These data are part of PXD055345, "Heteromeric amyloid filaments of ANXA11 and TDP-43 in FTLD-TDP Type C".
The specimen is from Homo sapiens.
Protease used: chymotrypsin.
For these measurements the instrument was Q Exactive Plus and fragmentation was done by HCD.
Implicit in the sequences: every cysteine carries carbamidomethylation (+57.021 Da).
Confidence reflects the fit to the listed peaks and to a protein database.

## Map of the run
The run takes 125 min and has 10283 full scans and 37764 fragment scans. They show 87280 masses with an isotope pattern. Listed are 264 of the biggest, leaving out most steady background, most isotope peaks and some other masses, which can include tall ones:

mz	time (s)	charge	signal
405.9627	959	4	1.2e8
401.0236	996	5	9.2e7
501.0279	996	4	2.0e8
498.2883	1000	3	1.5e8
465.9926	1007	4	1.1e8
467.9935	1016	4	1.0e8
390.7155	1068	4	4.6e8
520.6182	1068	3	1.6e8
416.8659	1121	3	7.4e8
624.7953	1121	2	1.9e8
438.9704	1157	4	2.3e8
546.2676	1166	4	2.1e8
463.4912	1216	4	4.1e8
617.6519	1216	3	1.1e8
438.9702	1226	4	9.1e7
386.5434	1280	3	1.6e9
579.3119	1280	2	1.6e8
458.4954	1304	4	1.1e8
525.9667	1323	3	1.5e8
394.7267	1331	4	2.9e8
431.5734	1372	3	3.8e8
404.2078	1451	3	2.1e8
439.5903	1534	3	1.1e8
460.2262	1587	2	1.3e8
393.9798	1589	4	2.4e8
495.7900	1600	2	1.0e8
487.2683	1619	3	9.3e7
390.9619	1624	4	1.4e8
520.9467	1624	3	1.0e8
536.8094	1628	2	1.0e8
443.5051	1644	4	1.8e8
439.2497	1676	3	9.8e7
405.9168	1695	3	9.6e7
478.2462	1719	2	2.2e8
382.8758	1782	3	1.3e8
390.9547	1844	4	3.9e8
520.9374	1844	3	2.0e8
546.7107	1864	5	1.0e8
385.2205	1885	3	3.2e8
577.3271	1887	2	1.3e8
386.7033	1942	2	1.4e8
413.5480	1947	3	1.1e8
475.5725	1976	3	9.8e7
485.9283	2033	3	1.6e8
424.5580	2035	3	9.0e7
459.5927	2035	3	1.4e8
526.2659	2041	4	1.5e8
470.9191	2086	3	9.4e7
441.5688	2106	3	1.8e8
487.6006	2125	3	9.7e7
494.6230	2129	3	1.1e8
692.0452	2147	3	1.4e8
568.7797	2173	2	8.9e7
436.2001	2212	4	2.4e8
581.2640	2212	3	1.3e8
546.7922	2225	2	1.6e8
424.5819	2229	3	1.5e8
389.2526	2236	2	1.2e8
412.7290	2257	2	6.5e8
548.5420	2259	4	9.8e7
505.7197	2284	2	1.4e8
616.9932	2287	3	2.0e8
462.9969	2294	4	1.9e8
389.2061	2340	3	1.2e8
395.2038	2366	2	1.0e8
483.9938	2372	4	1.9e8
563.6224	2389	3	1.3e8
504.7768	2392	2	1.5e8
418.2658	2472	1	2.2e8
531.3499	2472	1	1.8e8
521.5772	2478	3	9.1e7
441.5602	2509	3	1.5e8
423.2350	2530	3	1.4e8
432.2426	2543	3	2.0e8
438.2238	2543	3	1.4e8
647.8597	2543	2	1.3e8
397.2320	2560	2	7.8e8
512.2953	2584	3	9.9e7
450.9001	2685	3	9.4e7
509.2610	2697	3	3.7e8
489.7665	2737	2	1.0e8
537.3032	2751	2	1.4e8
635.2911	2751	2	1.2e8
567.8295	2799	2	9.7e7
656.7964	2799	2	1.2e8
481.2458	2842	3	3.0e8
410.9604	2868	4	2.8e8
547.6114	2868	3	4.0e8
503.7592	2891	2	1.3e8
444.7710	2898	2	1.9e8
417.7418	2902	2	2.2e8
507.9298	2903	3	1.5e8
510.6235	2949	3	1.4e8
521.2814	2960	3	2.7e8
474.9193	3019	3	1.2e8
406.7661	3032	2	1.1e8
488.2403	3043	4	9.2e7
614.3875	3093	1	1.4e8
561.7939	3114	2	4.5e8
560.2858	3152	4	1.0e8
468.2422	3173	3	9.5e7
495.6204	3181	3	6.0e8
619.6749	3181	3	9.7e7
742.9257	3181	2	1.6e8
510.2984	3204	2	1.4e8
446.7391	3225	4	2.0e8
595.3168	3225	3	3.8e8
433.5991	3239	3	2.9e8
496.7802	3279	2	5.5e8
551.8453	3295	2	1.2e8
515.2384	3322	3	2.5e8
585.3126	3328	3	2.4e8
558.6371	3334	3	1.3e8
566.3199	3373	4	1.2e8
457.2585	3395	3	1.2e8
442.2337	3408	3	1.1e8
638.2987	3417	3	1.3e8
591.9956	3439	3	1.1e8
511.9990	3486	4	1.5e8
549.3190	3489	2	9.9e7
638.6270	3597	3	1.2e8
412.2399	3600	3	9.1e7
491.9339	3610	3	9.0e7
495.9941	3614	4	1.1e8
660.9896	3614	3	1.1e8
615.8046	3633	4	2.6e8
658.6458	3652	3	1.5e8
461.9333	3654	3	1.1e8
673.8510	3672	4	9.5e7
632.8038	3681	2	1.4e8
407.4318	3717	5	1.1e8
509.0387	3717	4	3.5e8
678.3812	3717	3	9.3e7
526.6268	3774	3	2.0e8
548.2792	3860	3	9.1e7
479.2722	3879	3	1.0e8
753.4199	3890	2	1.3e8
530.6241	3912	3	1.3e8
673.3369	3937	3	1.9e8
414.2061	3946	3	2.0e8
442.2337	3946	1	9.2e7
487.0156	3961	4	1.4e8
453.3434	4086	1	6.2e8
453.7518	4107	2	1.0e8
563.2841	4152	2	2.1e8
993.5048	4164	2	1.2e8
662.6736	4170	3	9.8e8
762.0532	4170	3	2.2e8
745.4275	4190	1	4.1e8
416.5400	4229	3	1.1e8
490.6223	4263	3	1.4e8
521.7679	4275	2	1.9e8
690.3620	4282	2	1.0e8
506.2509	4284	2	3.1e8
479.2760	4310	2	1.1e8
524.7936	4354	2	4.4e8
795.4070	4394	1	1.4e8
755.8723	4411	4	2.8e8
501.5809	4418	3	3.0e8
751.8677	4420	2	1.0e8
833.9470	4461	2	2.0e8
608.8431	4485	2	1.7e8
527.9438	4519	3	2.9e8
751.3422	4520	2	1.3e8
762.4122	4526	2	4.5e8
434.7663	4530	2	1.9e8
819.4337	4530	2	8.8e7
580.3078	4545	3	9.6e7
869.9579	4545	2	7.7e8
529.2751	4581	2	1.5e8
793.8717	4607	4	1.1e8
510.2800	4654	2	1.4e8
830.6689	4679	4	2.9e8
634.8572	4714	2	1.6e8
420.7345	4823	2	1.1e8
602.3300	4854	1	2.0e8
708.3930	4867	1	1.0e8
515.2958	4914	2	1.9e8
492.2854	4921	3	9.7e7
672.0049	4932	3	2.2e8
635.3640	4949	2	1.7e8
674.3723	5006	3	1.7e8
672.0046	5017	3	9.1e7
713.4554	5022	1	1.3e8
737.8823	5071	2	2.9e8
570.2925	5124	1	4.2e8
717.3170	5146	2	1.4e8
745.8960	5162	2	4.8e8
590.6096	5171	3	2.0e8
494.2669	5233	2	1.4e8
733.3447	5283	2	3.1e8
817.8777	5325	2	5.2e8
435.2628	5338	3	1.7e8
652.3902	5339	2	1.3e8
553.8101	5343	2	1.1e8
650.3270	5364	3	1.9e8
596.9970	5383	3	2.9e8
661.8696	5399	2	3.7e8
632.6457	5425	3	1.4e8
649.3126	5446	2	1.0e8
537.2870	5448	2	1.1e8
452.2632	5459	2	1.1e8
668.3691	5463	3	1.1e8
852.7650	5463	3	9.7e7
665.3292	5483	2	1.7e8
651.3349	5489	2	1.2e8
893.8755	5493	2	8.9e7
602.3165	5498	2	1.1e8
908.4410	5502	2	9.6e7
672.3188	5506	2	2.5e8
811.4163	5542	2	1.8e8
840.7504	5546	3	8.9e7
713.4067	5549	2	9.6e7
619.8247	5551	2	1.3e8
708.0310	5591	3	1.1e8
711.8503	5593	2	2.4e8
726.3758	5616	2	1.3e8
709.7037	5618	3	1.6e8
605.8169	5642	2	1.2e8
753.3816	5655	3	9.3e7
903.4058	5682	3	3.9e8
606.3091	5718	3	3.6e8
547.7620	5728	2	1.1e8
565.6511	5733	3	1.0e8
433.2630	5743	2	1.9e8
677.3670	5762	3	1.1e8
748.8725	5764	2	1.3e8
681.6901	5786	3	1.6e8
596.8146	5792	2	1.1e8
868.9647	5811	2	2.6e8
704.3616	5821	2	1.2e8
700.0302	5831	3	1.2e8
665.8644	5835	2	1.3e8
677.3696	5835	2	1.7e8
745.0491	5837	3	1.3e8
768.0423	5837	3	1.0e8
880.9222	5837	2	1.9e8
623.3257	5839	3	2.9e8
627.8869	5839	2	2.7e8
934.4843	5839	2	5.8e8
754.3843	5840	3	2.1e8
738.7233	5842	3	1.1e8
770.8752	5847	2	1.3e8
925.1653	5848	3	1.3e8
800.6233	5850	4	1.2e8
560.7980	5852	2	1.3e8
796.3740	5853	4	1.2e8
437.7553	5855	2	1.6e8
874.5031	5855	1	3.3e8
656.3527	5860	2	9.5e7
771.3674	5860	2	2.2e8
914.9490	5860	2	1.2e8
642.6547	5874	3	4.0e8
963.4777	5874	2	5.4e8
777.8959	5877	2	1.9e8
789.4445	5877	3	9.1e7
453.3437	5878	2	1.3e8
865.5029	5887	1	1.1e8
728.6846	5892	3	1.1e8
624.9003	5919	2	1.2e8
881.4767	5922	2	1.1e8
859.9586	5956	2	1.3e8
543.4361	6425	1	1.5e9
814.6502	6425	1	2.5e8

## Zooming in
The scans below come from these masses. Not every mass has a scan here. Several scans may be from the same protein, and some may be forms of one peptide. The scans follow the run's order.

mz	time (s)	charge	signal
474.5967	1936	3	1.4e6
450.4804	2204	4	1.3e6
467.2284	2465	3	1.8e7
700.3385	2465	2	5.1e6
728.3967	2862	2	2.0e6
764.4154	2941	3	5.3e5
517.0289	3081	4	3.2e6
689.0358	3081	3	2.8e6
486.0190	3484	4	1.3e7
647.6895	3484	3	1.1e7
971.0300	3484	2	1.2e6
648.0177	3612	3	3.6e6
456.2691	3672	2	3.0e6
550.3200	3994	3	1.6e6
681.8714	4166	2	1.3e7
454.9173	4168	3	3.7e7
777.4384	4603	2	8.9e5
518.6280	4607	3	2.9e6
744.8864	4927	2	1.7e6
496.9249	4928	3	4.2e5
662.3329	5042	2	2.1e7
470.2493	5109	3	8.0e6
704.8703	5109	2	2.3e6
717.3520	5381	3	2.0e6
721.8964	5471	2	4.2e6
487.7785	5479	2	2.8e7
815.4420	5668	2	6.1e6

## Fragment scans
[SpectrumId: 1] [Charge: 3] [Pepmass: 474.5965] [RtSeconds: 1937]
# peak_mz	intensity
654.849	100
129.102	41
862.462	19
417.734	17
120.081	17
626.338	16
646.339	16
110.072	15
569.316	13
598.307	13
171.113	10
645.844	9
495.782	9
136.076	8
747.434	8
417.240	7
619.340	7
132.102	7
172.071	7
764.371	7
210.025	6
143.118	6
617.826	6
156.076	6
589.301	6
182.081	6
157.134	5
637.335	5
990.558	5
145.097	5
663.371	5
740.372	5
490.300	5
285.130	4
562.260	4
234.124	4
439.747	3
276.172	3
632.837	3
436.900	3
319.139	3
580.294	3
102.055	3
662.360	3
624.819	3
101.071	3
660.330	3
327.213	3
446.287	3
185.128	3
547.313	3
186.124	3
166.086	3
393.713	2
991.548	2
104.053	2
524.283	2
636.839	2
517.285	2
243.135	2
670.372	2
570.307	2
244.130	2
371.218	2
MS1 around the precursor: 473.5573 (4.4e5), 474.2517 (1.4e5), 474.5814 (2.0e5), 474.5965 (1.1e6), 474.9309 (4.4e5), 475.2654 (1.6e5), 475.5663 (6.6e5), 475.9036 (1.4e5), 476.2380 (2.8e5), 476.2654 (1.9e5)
Peptide matches:
* LGNFKDKERTTI (0.99)
Protein: Vesicle-fusing ATPase (NSF, P46459)
Fragment annotation:
  102.055 imm. E
  120.081 imm. F
  132.102 y1
  143.118 a2
  171.113 b2
  172.071 internal GN
  244.130 internal KD
  276.172 internal FK
  319.139 internal GNF
  393.713 b7-NH3++
  436.900 y11+++
  490.300 y4
  495.782 y8++
  569.316 y9++
  617.826 y10-NH3++
  619.340 y5
  626.338 y10++
  636.839 b11-H2O++
  637.335 b11-NH3++
  645.844 b11++
  646.339 y11-NH3++
  654.849 y11++
  747.434 y6
  862.462 y7
  990.558 y8

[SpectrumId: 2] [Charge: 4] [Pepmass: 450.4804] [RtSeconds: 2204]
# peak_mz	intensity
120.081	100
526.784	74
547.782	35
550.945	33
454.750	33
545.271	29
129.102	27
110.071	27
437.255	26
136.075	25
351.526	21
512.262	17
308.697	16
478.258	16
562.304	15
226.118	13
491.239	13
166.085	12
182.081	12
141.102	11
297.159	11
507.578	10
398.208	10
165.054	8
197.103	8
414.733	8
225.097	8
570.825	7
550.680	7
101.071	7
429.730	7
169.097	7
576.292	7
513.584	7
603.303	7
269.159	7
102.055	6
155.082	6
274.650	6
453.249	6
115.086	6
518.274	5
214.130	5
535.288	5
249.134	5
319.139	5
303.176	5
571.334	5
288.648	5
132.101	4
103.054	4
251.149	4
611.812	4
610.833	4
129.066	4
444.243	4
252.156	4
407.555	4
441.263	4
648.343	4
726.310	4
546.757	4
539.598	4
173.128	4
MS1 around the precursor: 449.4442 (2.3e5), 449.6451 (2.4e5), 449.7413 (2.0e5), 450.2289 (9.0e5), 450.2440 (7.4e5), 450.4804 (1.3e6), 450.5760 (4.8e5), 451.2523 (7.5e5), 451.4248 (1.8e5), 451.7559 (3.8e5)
Peptide matches:
* FGRQSQADYETRARL via the M+1 peak (0.99)
Protein: ADP-ribosylation factor GTPase-activating protein 3 (ARFGAP3, Q9NP61)
Fragment annotation:
  101.071 imm. Q
  102.055 imm. E
  120.081 imm. F
  132.101 y1
  136.075 imm. Y
  288.648 b5++
  308.697 y5++
  454.750 y7++
  512.262 y8++
  547.782 y9++
  550.945 y14+++
  576.292 b5
  603.303 y10-NH3++
  611.812 y10++

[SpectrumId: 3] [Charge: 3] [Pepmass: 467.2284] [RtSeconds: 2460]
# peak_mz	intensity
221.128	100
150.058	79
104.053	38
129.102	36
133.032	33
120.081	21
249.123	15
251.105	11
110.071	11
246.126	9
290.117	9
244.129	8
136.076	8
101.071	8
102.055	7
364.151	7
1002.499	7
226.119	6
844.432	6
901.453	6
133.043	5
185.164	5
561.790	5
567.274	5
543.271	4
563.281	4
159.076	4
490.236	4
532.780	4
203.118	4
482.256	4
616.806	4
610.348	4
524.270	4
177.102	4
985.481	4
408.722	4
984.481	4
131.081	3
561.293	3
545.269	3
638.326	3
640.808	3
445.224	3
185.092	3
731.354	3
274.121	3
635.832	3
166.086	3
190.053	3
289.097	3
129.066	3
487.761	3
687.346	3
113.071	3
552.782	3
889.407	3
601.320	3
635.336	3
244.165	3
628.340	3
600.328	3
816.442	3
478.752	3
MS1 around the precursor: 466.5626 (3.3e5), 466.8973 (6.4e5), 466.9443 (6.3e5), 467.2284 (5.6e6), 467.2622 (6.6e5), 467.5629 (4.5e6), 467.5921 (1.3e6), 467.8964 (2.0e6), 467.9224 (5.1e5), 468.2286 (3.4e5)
Peptide matches:
* TFDKAKQCIGTM (0.99)
Protein: Vesicle-fusing ATPase (NSF, P46459)
Fragment annotation:
  101.071 imm. Q
  104.053 imm. M
  120.081 imm. F
  131.081 internal GT-CO
  133.043 imm. C(cam)
  150.058 y1
  159.076 internal GT
  221.128 a2
  244.129 internal DK
  246.126 internal CI-CO
  249.123 b2
  251.105 y2
  274.121 internal CI
  289.097 internal QC
  290.117 y3-H2O
  364.151 b3
  490.236 b8++
  545.269 b5-H2O
  563.281 b5
  567.274 y10-H2O++
  616.806 b11-H2O++
  640.808 y11-H2O++

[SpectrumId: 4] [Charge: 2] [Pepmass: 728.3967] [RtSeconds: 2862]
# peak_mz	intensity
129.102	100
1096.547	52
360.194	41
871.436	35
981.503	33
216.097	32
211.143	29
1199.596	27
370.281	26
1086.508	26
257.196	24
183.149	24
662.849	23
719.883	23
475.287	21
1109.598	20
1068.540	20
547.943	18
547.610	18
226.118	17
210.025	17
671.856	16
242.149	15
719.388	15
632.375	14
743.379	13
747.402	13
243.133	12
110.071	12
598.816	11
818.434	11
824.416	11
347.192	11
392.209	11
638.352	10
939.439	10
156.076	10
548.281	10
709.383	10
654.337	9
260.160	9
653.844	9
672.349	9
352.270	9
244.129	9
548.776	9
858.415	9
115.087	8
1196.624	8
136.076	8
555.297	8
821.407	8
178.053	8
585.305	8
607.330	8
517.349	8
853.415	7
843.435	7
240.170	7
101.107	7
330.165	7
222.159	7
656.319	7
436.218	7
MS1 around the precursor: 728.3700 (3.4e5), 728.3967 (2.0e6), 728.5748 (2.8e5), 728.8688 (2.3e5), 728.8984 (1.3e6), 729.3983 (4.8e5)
Peptide matches:
* KKIFDDAYKSQL (0.99)
Protein: Vesicle-fusing ATPase (NSF, P46459)
Fragment annotation:
  101.107 a1
  136.076 imm. Y
  216.097 internal SQ
  240.170 b2-NH3
  242.149 y2-H2O
  243.133 y2-NH3
  257.196 b2
  260.160 y2
  330.165 y3-NH3
  347.192 y3
  352.270 b3-H2O
  370.281 b3
  475.287 y4
  517.349 b4
  555.297 b9++
  598.816 b10++
  632.375 b5
  638.352 y5
  653.844 b11-H2O++
  654.337 b11-NH3++
  662.849 b11++
  709.383 y6
  719.388 parent-H2O++
  719.883 parent-NH3++
  747.402 b6
  818.434 b7
  824.416 y7
  939.439 y8
  981.503 b8
  1086.508 y9
  1109.598 b9
  1196.624 b10
  1199.596 y10

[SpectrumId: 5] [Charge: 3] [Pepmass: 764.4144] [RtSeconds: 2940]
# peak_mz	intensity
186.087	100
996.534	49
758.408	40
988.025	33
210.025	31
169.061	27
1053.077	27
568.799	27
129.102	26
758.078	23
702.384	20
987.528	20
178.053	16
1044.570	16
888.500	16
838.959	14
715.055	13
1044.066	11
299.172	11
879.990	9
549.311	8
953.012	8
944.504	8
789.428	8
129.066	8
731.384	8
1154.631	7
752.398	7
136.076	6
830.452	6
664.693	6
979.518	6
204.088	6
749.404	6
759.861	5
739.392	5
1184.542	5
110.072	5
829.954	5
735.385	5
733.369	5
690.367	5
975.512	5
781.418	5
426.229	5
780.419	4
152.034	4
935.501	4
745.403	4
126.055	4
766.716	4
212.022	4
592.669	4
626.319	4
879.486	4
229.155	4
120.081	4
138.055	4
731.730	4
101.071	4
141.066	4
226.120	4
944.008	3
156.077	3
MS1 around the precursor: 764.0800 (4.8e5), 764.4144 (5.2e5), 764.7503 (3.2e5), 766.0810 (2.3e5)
Peptide matches:
* GQISEVVVVKDRETQRSRGF via the M+1 peak (0.99)
Protein: Cold-inducible RNA-binding protein (CIRBP, Q14011)
Fragment annotation:
  101.071 imm. Q
  120.081 imm. F
  169.061 b2-NH3
  186.087 b2
  299.172 b3
  426.229 y7++
  568.799 y9++
  626.319 y10++
  664.693 y17+++
  690.367 y11++
  702.384 y18+++
  731.384 y12-NH3++
  733.369 y6-NH3
  758.078 parent-H2O+++
  758.408 parent-NH3+++
  780.419 y13-H2O++
  789.428 y13++
  829.954 y14-H2O++
  830.452 y14-NH3++
  838.959 y14++
  879.486 y15-H2O++
  879.990 y15-NH3++
  888.500 y15++
  944.008 y16-H2O++
  944.504 y16-NH3++
  953.012 y16++
  987.528 y17-H2O++
  988.025 y17-NH3++
  996.534 y17++
  1044.066 y18-H2O++
  1044.570 y18-NH3++
  1053.077 y18++
  1154.631 b11

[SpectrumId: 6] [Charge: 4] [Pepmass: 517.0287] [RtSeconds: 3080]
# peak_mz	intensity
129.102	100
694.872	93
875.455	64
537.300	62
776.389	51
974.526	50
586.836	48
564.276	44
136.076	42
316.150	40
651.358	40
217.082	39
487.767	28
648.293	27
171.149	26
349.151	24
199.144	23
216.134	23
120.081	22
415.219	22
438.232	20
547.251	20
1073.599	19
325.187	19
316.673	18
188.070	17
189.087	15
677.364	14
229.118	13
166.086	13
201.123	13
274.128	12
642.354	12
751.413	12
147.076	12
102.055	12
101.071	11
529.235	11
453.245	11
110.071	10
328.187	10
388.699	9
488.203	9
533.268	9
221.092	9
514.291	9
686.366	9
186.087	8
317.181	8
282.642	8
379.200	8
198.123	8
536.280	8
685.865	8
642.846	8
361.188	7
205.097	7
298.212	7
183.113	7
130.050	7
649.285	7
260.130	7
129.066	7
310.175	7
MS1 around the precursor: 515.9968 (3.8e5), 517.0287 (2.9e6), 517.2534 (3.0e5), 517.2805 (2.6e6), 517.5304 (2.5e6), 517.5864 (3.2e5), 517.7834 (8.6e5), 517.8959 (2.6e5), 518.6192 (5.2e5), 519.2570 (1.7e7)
Peptide matches:
* SKYGQISEVVVVKDRETQ (0.99)
Protein: Cold-inducible RNA-binding protein (CIRBP, Q14011)
Fragment annotation:
  101.071 imm. Q
  102.055 imm. E
  129.066 y1-H2O
  130.050 y1-NH3
  136.076 imm. Y
  147.076 y1
  171.149 internal VV-CO
  183.113 internal IS-H2O
  186.087 internal GQ
  189.087 internal SE-CO
  198.123 b2-H2O
  199.144 internal VV
  201.123 internal IS
  216.134 b2
  217.082 internal SE
  221.092 internal YG
  229.118 internal EV
  274.128 b5-NH3++
  282.642 b5++
  298.212 internal VVV
  310.175 internal EVV-H2O
  316.150 internal SEV
  328.187 internal EVV
  349.151 internal YGQ
  361.188 b3-H2O
  379.200 b3
  388.699 y6++
  415.219 internal SEVV
  438.232 y7++
  487.767 y8++
  533.268 y4
  536.280 a5
  537.300 y9++
  547.251 b5-NH3
  564.276 b5
  586.836 y10++
  642.354 y11-H2O++
  642.846 y11-NH3++
  648.293 y5
  651.358 y11++
  677.364 b6
  685.865 y12-H2O++
  686.366 y12-NH3++
  694.872 y12++
  751.413 y13++
  776.389 y6
  875.455 y7
  974.526 y8
  1073.599 y9

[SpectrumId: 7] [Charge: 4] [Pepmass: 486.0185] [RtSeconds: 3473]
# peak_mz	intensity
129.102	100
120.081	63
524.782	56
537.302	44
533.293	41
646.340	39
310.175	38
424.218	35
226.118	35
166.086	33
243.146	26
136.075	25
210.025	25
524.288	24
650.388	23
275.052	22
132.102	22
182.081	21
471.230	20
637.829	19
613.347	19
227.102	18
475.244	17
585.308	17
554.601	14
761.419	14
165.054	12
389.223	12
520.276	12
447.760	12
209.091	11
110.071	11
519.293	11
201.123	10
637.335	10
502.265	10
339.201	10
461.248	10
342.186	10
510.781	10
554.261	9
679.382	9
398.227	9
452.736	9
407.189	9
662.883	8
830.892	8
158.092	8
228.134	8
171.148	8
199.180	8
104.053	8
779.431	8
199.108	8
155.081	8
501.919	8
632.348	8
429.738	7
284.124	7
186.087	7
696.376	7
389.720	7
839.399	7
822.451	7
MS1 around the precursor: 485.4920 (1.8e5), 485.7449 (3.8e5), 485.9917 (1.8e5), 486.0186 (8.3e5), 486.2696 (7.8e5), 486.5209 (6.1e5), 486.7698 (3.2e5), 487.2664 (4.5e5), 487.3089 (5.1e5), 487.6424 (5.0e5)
Peptide matches:
* NAREPKVVNGPEILNKY (0.99)
Protein: Vesicle-fusing ATPase (NSF, P46459)
Fragment annotation:
  136.075 imm. Y
  155.081 internal GP
  158.092 a2
  182.081 y1
  186.087 b2
  199.108 internal EP-CO
  209.091 internal EP-H2O
  227.102 internal EP
  228.134 internal LN
  243.146 internal NK
  284.124 internal GPE
  310.175 y2
  342.186 b3
  389.223 b7-H2O++
  398.227 b7++
  407.189 y3-NH3
  424.218 y3
  429.738 y7-H2O++
  447.760 b8++
  471.230 b4
  519.293 y4-H2O
  520.276 y4-NH3
  524.288 b10-H2O++
  524.782 b10-NH3++
  533.293 b10++
  537.302 y4
  637.335 b12-H2O++
  637.829 b12-NH3++
  646.340 b12++
  650.388 y5
  696.376 b6
  761.419 y6-H2O
  779.431 y6

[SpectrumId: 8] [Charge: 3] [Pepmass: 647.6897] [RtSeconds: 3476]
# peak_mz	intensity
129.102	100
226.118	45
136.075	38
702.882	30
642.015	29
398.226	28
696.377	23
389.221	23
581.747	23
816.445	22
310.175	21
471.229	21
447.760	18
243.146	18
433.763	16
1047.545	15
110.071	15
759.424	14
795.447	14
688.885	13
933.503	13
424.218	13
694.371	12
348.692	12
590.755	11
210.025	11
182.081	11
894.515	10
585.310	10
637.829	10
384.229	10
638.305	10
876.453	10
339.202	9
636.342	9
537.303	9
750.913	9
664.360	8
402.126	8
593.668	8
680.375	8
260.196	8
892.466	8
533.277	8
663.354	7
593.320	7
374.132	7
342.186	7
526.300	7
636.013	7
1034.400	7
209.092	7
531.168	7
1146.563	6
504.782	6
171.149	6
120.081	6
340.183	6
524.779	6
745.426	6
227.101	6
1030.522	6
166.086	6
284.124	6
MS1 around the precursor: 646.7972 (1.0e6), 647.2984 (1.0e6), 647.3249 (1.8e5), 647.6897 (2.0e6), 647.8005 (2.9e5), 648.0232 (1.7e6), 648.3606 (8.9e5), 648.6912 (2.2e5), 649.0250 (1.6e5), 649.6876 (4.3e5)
The same neutral mass as scan 7, in a different charge state and at about the same time. The peaks in common include scan 7's b4, b6, b7++, b8++, y1, y2, y3 and y4.
Peptide matches:
* NAREPKVVNGPEILNKY (0.99)
Protein: Vesicle-fusing ATPase (NSF, P46459)
Fragment annotation:
  136.075 imm. Y
  182.081 y1
  209.092 internal EP-H2O
  227.101 internal EP
  243.146 internal NK
  284.124 internal GPE
  310.175 y2
  340.183 b6-NH3++
  342.186 b3
  348.692 b6++
  389.221 b7-H2O++
  398.226 b7++
  424.218 y3
  447.760 b8++
  471.229 b4
  504.782 b9++
  524.779 b10-NH3++
  537.303 y4
  637.829 b12-NH3++
  642.015 parent-NH3+++
  694.371 b13-NH3++
  696.377 b6
  702.882 b13++
  750.913 b14-NH3++
  759.424 b14++
  795.447 b7
  816.445 b15++
  894.515 b8
  933.503 y8
  1030.522 y9-NH3
  1047.545 y9

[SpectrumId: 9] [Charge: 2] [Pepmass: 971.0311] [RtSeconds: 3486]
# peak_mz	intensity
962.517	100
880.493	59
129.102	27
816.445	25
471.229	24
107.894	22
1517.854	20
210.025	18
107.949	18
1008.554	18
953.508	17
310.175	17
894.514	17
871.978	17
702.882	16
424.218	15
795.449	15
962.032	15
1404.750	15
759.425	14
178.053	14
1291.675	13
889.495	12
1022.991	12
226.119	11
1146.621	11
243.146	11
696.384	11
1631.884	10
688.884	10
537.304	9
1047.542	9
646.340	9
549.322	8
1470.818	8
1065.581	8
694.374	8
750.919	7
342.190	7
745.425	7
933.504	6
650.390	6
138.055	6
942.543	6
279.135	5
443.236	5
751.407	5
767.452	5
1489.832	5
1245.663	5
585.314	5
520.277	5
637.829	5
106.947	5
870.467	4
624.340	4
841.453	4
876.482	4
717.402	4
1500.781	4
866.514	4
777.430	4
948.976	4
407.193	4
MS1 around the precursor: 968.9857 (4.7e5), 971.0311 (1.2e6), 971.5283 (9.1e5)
The same neutral mass as scan 8, at another charge and at about the same time. Recurring here: scan 8's b13++, b14++, b15++, y2, y3, y4, y8 and y9.
Peptide matches:
* NAREPKVVNGPEILNKY (0.99)
Protein: Vesicle-fusing ATPase (NSF, P46459)
Fragment annotation:
  243.146 internal NK
  310.175 y2
  342.190 b3
  407.193 y3-NH3
  424.218 y3
  443.236 a4
  471.229 b4
  520.277 y4-NH3
  537.304 y4
  637.829 b12-NH3++
  646.340 b12++
  650.390 y5
  694.374 b13-NH3++
  696.384 b6
  702.882 b13++
  750.919 b14-NH3++
  759.425 b14++
  767.452 a7
  777.430 b7-H2O
  795.449 b7
  816.445 b15++
  866.514 a8
  871.978 b16-NH3++
  876.482 y7
  880.493 b16++
  894.514 b8
  933.504 y8
  962.032 parent-H2O++
  962.517 parent-NH3++
  1008.554 b9
  1047.542 y9
  1065.581 b10
  1146.621 y10
  1245.663 y11
  1291.675 b12
  1404.750 b13
  1470.818 y13
  1517.854 b14
  1631.884 b15

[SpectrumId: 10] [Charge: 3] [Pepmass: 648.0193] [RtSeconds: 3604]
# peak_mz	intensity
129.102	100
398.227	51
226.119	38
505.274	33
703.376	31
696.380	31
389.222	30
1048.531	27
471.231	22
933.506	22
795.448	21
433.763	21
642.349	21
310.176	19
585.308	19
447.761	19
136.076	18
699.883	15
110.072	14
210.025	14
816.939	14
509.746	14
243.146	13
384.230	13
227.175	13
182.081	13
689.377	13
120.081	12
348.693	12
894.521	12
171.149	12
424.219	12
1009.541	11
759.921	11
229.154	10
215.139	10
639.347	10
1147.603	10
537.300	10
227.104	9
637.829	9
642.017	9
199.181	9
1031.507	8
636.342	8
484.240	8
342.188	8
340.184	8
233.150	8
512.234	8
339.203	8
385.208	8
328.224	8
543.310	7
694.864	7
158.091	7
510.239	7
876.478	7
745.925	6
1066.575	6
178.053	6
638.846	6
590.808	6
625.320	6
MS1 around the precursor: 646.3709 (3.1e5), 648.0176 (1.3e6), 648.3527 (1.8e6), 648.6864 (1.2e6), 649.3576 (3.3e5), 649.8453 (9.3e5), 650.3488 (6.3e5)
Compared with scan 9, this peptide measures about 0.99 Da heavier. The peaks in common include scan 9's b6, b7, b8, y2, y3, y4, y7 and y8. Moved by the same mass, divided by the ion's charge: that scan's b9 to 1009.541, b13++ to 703.376, b14++ to 759.921, b15++ to 816.939, y9 to 1048.531.
Peptide matches:
* NAREPKVVN(+0.98)GPEILNKY (0.99)
Protein: Vesicle-fusing ATPase (NSF, P46459)
Fragment annotation:
  136.076 imm. Y
  158.091 a2
  182.081 y1
  199.181 internal IL-CO
  227.104 internal EP
  227.175 internal IL
  243.146 internal NK
  310.176 y2
  340.184 internal PEI
  342.188 b3
  348.693 b6++
  389.222 b7-H2O++
  398.227 b7++
  424.219 y3
  447.761 b8++
  471.231 b4
  505.274 b9++
  537.300 y4
  637.829 b12-H2O++
  642.017 parent-H2O+++
  642.349 parent-NH3+++
  694.864 b13-NH3++
  696.380 b6
  703.376 b13++
  759.921 b14++
  795.448 b7
  816.939 b15++
  876.478 y7
  894.521 b8
  933.506 y8
  1009.541 b9
  1031.507 y9-NH3
  1048.531 y9
  1147.603 y10

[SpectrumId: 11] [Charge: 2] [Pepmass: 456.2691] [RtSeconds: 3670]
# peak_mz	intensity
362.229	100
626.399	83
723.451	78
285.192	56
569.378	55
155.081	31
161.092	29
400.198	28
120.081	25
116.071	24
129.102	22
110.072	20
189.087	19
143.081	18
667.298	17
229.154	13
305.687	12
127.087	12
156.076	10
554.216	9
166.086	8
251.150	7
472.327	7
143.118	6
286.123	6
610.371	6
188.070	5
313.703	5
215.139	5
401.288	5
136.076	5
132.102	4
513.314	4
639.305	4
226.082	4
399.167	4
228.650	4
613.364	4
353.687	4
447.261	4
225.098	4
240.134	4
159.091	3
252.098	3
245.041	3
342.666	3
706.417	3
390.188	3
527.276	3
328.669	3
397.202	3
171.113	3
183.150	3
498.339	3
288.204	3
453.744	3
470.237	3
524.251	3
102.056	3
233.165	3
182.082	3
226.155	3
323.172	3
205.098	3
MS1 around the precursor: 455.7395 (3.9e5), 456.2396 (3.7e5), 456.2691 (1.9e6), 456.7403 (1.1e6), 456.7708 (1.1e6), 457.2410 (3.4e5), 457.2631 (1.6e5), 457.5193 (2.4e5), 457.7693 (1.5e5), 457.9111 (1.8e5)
Peptide matches:
* STPGPAIRL (0.99)
Protein: Auxilin (DNAJC6, O75061)
Fragment annotation:
  127.087 internal PG-CO
  132.102 y1
  155.081 internal PG
  161.092 a2
  189.087 b2
  285.192 y5++
  288.204 y2
  313.703 y6++
  323.172 internal PGPA
  362.229 y7++
  401.288 y3
  447.261 parent-H2O++
  472.327 y4
  569.378 y5
  626.399 y6
  723.451 y7

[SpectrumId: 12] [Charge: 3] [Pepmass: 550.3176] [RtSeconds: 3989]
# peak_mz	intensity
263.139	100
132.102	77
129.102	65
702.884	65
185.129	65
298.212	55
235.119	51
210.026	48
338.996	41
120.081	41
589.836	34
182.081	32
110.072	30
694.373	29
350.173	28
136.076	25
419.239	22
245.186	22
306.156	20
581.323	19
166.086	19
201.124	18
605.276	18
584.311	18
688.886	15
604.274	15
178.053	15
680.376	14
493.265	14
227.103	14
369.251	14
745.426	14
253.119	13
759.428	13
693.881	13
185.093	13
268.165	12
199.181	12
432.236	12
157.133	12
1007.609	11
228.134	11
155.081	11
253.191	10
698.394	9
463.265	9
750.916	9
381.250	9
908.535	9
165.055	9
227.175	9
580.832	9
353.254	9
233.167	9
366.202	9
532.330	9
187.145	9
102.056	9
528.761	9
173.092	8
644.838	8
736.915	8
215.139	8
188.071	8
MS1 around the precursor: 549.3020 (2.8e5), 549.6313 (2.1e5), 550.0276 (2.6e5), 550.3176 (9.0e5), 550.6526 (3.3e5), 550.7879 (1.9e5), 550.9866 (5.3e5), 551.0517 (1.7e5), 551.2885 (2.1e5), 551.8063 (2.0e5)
Peptide matches:
* LNAREPKVVNGPEIL (0.99)
Protein: Vesicle-fusing ATPase (NSF, P46459)
Fragment annotation:
  102.056 imm. E
  132.102 y1
  227.175 y2-H2O
  228.134 b2
  245.186 y2
  580.832 b11-H2O++
  581.323 b11-NH3++
  584.311 b5
  589.836 b11++
  693.881 b13-H2O++
  694.373 b13-NH3++
  702.884 b13++
  750.916 b14-NH3++
  759.428 b14++
  908.535 b8
  1007.609 b9

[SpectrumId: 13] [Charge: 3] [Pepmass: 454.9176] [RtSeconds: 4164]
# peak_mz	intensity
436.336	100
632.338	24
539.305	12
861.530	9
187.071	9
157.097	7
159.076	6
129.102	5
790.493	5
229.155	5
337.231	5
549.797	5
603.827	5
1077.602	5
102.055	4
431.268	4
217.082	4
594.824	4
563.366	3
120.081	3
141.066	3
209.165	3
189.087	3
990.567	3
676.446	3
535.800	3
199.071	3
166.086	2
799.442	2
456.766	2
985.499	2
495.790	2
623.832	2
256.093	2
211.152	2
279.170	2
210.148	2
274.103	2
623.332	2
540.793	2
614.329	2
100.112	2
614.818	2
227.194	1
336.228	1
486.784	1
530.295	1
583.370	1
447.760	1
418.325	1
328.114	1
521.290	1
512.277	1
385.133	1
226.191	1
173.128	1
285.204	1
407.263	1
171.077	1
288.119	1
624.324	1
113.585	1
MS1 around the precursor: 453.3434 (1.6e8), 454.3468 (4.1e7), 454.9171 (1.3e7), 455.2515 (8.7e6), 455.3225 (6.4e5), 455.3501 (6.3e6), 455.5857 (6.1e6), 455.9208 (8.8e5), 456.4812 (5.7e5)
Peptide matches:
* VGESEANIRKLF (0.99)
Protein: Vesicle-fusing ATPase (NSF, P46459)
Fragment annotation:
  102.055 imm. E
  120.081 imm. F
  129.102 a2
  157.097 b2
  166.086 y1
  256.093 internal GES-H2O
  274.103 internal GES
  279.170 y2
  288.119 internal SEA
  407.263 y3
  431.268 y7++
  486.784 y8-H2O++
  495.790 y8++
  530.295 y9-H2O++
  539.305 y9++
  563.366 y4
  594.824 y10-H2O++
  603.827 y10++
  623.332 y11-H2O++
  623.832 y11-H2O++ iso1
  632.338 y11++
  676.446 y5
  790.493 y6
  861.530 y7
  990.567 y8
  1077.602 y9

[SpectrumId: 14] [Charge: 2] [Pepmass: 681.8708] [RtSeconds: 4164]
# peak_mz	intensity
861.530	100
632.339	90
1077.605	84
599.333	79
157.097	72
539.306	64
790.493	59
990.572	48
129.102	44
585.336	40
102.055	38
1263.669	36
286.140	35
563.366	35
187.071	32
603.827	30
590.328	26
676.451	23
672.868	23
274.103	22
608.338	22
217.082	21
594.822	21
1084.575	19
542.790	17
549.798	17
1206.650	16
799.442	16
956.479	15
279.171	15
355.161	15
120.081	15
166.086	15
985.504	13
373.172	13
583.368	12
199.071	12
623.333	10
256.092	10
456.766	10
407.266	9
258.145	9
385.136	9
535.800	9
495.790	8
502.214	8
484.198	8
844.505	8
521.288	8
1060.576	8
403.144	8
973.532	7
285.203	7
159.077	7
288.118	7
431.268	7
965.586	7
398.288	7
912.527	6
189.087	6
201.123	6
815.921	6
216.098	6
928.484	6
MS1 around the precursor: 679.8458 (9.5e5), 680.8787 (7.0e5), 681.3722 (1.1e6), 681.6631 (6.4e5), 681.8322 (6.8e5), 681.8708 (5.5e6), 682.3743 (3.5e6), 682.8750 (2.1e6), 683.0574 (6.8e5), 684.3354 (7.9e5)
Same neutral mass as scan 13, in a different charge state and at about the same time. Recurring here: scan 13's y7, y7++, y8, y8++, y9, y9++, y10++ and y11++.
Peptide matches:
* VGESEANIRKLF (0.99)
Protein: Vesicle-fusing ATPase (NSF, P46459)
Fragment annotation:
  102.055 imm. E
  120.081 imm. F
  129.102 a2
  157.097 b2
  159.077 internal GE-CO
  166.086 y1
  187.071 internal GE
  189.087 internal ES-CO
  199.071 internal ES-H2O
  217.082 internal ES
  256.092 internal GES-H2O
  258.145 a3
  274.103 internal GES
  279.171 y2
  285.203 internal RK
  286.140 b3
  288.118 internal SEA
  355.161 b4-H2O
  373.172 b4
  398.288 internal IRK
  403.144 internal GESE
  407.266 y3
  431.268 y7++
  495.790 y8++
  502.214 b5
  539.306 y9++
  542.790 b10++
  563.366 y4
  590.328 b11-H2O++
  594.822 y10-H2O++
  599.333 b11++
  603.827 y10++
  623.333 y11-H2O++
  632.339 y11++
  672.868 parent-H2O++
  676.451 y5
  790.493 y6
  844.505 y7-NH3
  861.530 y7
  928.484 a9
  956.479 b9
  990.572 y8
  1060.576 y9-NH3
  1077.605 y9
  1084.575 b10
  1206.650 y10
  1263.669 y11

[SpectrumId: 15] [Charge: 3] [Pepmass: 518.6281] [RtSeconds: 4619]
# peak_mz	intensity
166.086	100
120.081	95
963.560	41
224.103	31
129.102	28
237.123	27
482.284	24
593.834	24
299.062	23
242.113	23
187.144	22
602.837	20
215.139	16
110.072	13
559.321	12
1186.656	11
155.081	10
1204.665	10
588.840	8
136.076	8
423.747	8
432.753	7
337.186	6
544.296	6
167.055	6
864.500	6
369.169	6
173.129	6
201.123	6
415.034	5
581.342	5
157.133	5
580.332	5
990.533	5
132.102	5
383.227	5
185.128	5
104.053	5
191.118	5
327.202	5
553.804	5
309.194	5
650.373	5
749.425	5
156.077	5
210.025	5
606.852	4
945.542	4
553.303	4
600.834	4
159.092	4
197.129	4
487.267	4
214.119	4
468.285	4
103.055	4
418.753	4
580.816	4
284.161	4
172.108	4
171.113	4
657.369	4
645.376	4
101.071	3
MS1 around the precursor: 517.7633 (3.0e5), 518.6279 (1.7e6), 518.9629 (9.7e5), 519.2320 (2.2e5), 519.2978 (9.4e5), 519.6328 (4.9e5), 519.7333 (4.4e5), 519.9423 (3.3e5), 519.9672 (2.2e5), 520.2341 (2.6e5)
Peptide matches:
* TLKTHPSVVPGSIAF (0.99)
Protein: Vesicle-fusing ATPase (NSF, P46459)
Fragment annotation:
  110.072 imm. H
  120.081 imm. F
  155.081 internal PG
  157.133 internal IA-CO
  166.086 y1
  173.129 internal SI-CO
  185.128 internal IA
  187.144 a2
  197.129 b2-H2O
  201.123 internal SI
  215.139 b2
  224.103 internal PGS-H2O
  237.123 y2
  242.113 internal PGS
  284.161 internal PSV
  383.227 internal PSVV
  423.747 b8-H2O++
  432.753 b8++
  482.284 b9++
  559.321 b11++
  581.342 b5
  593.834 b12-H2O++
  602.837 b12++
  650.373 b13-H2O++
  864.500 b8
  945.542 b9-H2O
  963.560 b9
  1186.656 b12-H2O
  1204.665 b12

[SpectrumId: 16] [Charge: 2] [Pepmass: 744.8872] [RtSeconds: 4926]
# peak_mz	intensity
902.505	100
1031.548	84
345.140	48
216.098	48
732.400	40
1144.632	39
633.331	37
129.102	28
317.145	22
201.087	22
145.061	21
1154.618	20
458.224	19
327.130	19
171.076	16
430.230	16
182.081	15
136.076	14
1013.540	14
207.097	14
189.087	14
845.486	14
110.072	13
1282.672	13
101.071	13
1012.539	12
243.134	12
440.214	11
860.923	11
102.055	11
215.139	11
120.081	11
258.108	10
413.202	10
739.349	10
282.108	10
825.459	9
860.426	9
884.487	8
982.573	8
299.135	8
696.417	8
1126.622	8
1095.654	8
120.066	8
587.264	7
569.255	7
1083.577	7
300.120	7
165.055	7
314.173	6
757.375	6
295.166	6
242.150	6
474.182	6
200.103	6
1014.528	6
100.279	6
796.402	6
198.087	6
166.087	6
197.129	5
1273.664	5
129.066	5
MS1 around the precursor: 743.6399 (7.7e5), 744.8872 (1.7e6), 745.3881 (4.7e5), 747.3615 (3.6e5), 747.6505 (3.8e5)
Peptide matches:
* SGAELEGLVRAAQST (0.99)
Protein: Vesicle-fusing ATPase (NSF, P46459)
Fragment annotation:
  101.071 imm. Q
  102.055 y1-H2O
  120.066 y1
  129.066 internal GA
  145.061 b2
  189.087 y2-H2O
  198.087 b3-H2O
  200.103 internal AQ
  201.087 internal AE
  207.097 y2
  215.139 internal EL-CO
  216.098 b3
  243.134 internal EL
  258.108 internal GAE
  314.173 internal AEL
  317.145 y3-H2O
  327.130 b4-H2O
  345.140 b4
  430.230 a5
  440.214 b5-H2O
  458.224 b5
  569.255 b6-H2O
  587.264 b6
  633.331 y6
  732.400 y7
  757.375 b8
  845.486 y8
  884.487 y9-H2O
  902.505 y9
  1012.539 b10
  1013.540 y10-H2O
  1014.528 y10-NH3
  1031.548 y10
  1083.577 b11
  1126.622 y11-H2O
  1144.632 y11
  1154.618 b12
  1273.664 y12
  1282.672 b13

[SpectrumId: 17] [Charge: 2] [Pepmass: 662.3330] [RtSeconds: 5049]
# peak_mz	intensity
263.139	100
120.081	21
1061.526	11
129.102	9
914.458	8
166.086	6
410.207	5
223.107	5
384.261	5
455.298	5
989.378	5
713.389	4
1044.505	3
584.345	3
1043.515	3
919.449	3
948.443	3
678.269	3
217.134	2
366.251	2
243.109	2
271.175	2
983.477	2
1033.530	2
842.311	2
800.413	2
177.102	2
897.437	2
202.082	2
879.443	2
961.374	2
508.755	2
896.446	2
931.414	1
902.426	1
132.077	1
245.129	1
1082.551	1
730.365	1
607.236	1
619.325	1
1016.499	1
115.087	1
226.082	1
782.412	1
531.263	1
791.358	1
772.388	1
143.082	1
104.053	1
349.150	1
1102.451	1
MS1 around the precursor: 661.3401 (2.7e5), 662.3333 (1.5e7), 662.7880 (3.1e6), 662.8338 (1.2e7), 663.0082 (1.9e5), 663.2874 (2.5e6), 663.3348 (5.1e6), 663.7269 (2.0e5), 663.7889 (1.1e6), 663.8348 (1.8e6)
Peptide matches:
* AAKIAEESNFPF (0.99)
Protein: Vesicle-fusing ATPase (NSF, P46459)
Fragment annotation:
  115.087 a2
  120.081 imm. F
  143.082 b2
  166.086 y1
  202.082 internal SN
  245.129 y2-H2O
  263.139 y2
  271.175 b3
  349.150 internal SNF
  366.251 b4-H2O
  384.261 b4
  410.207 y3
  455.298 b5
  531.263 b10++
  584.345 b6
  713.389 b7
  800.413 b8
  896.446 b9-H2O
  897.437 b9-NH3
  914.458 b9
  1033.530 a10
  1043.515 b10-H2O
  1044.505 b10-NH3
  1061.526 b10

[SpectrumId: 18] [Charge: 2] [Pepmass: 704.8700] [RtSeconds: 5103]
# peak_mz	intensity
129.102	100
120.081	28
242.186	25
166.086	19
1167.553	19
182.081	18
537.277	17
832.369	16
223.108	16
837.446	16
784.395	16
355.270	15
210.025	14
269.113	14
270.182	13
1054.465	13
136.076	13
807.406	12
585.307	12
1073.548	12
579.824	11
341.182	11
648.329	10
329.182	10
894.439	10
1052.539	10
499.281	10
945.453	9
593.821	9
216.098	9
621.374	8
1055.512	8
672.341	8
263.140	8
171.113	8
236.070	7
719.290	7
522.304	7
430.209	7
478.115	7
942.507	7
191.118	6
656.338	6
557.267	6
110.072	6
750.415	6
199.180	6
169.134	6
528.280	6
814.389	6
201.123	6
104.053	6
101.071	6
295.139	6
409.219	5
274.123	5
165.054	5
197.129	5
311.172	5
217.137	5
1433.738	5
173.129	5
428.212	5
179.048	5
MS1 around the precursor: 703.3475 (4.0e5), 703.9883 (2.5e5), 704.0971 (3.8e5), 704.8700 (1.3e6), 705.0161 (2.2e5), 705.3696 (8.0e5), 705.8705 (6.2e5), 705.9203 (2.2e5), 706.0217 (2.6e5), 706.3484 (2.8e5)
Peptide matches:
* IKICSPDKMIGF (0.99)
Protein: Vesicle-fusing ATPase (NSF, P46459)
Fragment annotation:
  104.053 imm. M
  120.081 imm. F
  166.086 y1
  223.108 y2
  242.186 b2
  341.182 internal PDK
  355.270 b3
  428.212 internal SPDK
  537.277 b9++
  585.307 b5-NH3
  593.821 b10++
  648.329 y11++
  807.406 y7
  894.439 y8
  942.507 b8
  1054.465 y9
  1073.548 b9
  1167.553 y10

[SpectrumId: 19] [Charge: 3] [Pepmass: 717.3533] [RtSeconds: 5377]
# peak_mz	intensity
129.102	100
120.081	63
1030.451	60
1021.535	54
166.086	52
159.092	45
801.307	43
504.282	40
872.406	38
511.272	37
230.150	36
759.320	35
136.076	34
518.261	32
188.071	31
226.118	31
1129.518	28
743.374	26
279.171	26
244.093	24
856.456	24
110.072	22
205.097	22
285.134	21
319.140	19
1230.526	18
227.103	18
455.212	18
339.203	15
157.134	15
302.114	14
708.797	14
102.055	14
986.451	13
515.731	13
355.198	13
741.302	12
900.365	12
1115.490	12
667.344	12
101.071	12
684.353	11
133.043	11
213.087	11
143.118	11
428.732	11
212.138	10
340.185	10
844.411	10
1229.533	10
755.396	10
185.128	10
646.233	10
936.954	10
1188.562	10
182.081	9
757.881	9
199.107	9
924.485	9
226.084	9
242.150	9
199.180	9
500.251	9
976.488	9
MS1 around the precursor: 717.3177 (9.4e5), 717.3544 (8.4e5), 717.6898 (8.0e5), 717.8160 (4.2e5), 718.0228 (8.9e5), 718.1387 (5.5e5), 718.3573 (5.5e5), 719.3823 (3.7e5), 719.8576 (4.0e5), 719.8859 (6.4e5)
Peptide matches:
* TKPELDACDVPEKYPQLF (0.99)
Protein: Auxilin (DNAJC6, O75061)
Fragment annotation:
  101.071 imm. Q
  102.055 imm. E
  120.081 imm. F
  133.043 imm. C(cam)
  136.076 imm. Y
  166.086 y1
  212.138 b2-H2O
  230.150 b2
  279.171 y2
  339.203 internal PQL
  340.185 internal PEL
  355.198 internal KPE
  455.212 internal PELD
  504.282 y4
  511.272 y8++
  515.731 b9++
  518.261 internal PEKY
  667.344 y5
  684.353 b6
  743.374 internal PEKYPQ
  755.396 b7
  924.485 y7
  1021.535 y8
  1030.451 b9
  1129.518 b10

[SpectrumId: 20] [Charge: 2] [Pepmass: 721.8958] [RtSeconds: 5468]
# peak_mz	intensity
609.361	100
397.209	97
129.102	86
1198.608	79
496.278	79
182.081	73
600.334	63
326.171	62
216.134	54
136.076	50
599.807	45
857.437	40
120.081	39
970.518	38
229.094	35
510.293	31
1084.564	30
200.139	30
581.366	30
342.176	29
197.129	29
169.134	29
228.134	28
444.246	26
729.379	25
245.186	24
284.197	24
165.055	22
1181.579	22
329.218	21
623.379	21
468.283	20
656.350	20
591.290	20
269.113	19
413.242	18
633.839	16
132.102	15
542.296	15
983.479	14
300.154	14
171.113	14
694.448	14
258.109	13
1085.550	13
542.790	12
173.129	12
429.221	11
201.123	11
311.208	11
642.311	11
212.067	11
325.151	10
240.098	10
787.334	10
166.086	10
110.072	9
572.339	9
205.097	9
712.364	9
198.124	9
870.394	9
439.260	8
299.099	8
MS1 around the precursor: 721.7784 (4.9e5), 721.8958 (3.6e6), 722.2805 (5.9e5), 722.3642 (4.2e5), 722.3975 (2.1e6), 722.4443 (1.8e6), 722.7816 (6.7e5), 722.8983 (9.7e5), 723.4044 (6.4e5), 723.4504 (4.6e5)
Peptide matches:
* SKIDGVEQLNNIL (0.99)
Protein: Vesicle-fusing ATPase (NSF, P46459)
Fragment annotation:
  132.102 y1
  198.124 b2-H2O
  216.134 b2
  245.186 y2
  311.208 b3-H2O
  329.218 b3
  342.176 internal LNN
  429.221 b8++
  444.246 b4
  542.790 b10++
  572.339 a6
  591.290 b11-NH3++
  599.807 b11++
  600.334 b6
  656.350 b12++
  729.379 b7
  857.437 b8
  970.518 b9
  1084.564 b10
  1181.579 b11-NH3
  1198.608 b11

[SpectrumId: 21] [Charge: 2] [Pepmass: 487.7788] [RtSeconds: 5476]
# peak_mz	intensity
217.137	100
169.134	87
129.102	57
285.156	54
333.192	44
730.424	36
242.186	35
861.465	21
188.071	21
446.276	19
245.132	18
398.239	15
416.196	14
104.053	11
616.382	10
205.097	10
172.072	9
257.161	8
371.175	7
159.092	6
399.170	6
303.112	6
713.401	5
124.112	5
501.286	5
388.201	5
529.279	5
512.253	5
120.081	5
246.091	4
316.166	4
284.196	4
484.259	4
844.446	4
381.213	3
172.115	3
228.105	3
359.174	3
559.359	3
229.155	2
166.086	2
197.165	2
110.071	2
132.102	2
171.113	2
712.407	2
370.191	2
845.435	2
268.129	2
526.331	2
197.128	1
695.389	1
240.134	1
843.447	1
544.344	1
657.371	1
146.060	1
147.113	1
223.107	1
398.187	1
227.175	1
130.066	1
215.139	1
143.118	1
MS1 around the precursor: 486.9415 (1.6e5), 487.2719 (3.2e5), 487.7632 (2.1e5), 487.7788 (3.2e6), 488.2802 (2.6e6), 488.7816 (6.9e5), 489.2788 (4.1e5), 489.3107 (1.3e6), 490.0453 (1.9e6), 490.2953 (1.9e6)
Peptide matches:
* IMNGIIKW (0.99)
Protein: Vesicle-fusing ATPase (NSF, P46459)
Fragment annotation:
  104.053 imm. M
  143.118 internal GI-CO
  159.092 imm. W
  171.113 internal GI
  172.072 internal NG
  205.097 y1
  217.137 a2
  227.175 internal II
  242.186 internal IK
  245.132 b2
  246.091 internal MN
  284.196 internal GII
  285.156 internal NGI
  303.112 internal MNG
  316.166 y2-NH3
  333.192 y2
  359.174 b3
  388.201 a4
  398.187 b4-H2O
  398.239 internal NGII
  399.170 b4-NH3
  416.196 b4
  446.276 y3
  501.286 a5
  512.253 b5-NH3
  529.279 b5
  559.359 y4
  616.382 y5
  713.401 y6-NH3
  730.424 y6
  844.446 y7-NH3
  861.465 y7

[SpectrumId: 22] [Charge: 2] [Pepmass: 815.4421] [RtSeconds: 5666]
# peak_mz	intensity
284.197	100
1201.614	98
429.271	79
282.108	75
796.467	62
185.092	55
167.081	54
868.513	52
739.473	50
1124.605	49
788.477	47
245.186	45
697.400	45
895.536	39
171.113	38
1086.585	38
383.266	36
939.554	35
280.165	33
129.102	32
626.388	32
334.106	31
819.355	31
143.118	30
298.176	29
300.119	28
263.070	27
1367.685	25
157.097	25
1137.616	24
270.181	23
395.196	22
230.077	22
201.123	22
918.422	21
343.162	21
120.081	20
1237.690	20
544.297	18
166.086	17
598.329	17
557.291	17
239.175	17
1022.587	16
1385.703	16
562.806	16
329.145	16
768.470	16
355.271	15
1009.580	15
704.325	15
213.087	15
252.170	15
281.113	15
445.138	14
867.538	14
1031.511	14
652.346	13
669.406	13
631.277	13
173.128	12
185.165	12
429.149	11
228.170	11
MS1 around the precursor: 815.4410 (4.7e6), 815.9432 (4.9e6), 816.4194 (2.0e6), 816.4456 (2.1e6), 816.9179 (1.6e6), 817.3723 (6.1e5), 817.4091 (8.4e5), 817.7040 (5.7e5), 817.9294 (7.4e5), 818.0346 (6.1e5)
Peptide matches:
* GLLVKDIEAM(+15.99)DPSIL (0.99)
Protein: Vesicle-fusing ATPase (NSF, P46459)
Fragment annotation:
  143.118 a2
  171.113 b2
  245.186 y2
  280.165 internal PSI-H2O
  282.108 internal DPS-H2O
  284.197 b3
  298.176 internal PSI
  300.119 internal DPS
  334.106 internal AM(+15.99)D
  355.271 a4
  383.266 b4
  429.271 y4
  544.297 y5
  626.388 b6
  739.473 b7
  868.513 b8
  939.554 b9
  1022.587 b10-CH4SO
  1086.585 b10
  1137.616 b11-CH4SO
  1201.614 b11
  1367.685 b13-H2O
  1385.703 b13

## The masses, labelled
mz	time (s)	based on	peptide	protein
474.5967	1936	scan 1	LGNFKDKERTTI	NSF
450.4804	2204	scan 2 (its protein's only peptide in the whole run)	FGRQSQADYETRARL via the M+1 peak	ARFGAP3 (rests on one peptide)
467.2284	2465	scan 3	TFDKAKQCIGTM	NSF
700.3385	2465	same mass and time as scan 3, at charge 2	TFDKAKQCIGTM	NSF
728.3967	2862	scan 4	KKIFDDAYKSQL	NSF
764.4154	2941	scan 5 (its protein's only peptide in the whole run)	GQISEVVVVKDRETQRSRGF via the M+1 peak	CIRBP (rests on one peptide)
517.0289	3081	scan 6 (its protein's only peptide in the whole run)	SKYGQISEVVVVKDRETQ	CIRBP (rests on one peptide)
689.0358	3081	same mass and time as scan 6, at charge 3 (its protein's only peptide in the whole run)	SKYGQISEVVVVKDRETQ	CIRBP (rests on one peptide)
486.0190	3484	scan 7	NAREPKVVNGPEILNKY	NSF
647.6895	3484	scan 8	NAREPKVVNGPEILNKY	NSF
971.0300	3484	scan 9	NAREPKVVNGPEILNKY	NSF
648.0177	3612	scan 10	NAREPKVVN(+0.98)GPEILNKY	NSF
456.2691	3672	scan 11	STPGPAIRL	DNAJC6
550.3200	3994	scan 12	LNAREPKVVNGPEIL	NSF
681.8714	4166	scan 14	VGESEANIRKLF	NSF
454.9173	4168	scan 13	VGESEANIRKLF	NSF
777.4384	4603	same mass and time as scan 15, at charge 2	TLKTHPSVVPGSIAF	NSF
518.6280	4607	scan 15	TLKTHPSVVPGSIAF	NSF
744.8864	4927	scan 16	SGAELEGLVRAAQST	NSF
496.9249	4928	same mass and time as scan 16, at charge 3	SGAELEGLVRAAQST	NSF
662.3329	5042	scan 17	AAKIAEESNFPF	NSF
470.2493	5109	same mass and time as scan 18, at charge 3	IKICSPDKMIGF	NSF
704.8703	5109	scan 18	IKICSPDKMIGF	NSF
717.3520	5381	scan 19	TKPELDACDVPEKYPQLF	DNAJC6
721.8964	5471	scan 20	SKIDGVEQLNNIL	NSF
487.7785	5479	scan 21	IMNGIIKW	NSF
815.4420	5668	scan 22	GLLVKDIEAM(+15.99)DPSIL	NSF

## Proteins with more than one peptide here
- Scans 1, 3, 4, 7, 8, 9, 10, 12, 13, 14, 15, 16, 17, 18, 20, 21 and 22: 13 peptides of Vesicle-fusing ATPase (NSF, P46459). These scans cover residues 48-62, 84-95, 146-160, 277-306, 356-368, 437-451, 503-510, 553-576, 586-597 and 683-694 of its 744 residues.
- Scans 5 and 6: 2 peptides of Cold-inducible RNA-binding protein (CIRBP, Q14011). These scans cover residues 27-49 of its 172 residues.
- Scans 11 and 19: 2 peptides of Auxilin (DNAJC6, O75061). These scans cover residues 186-194 and 340-357 of its 913 residues.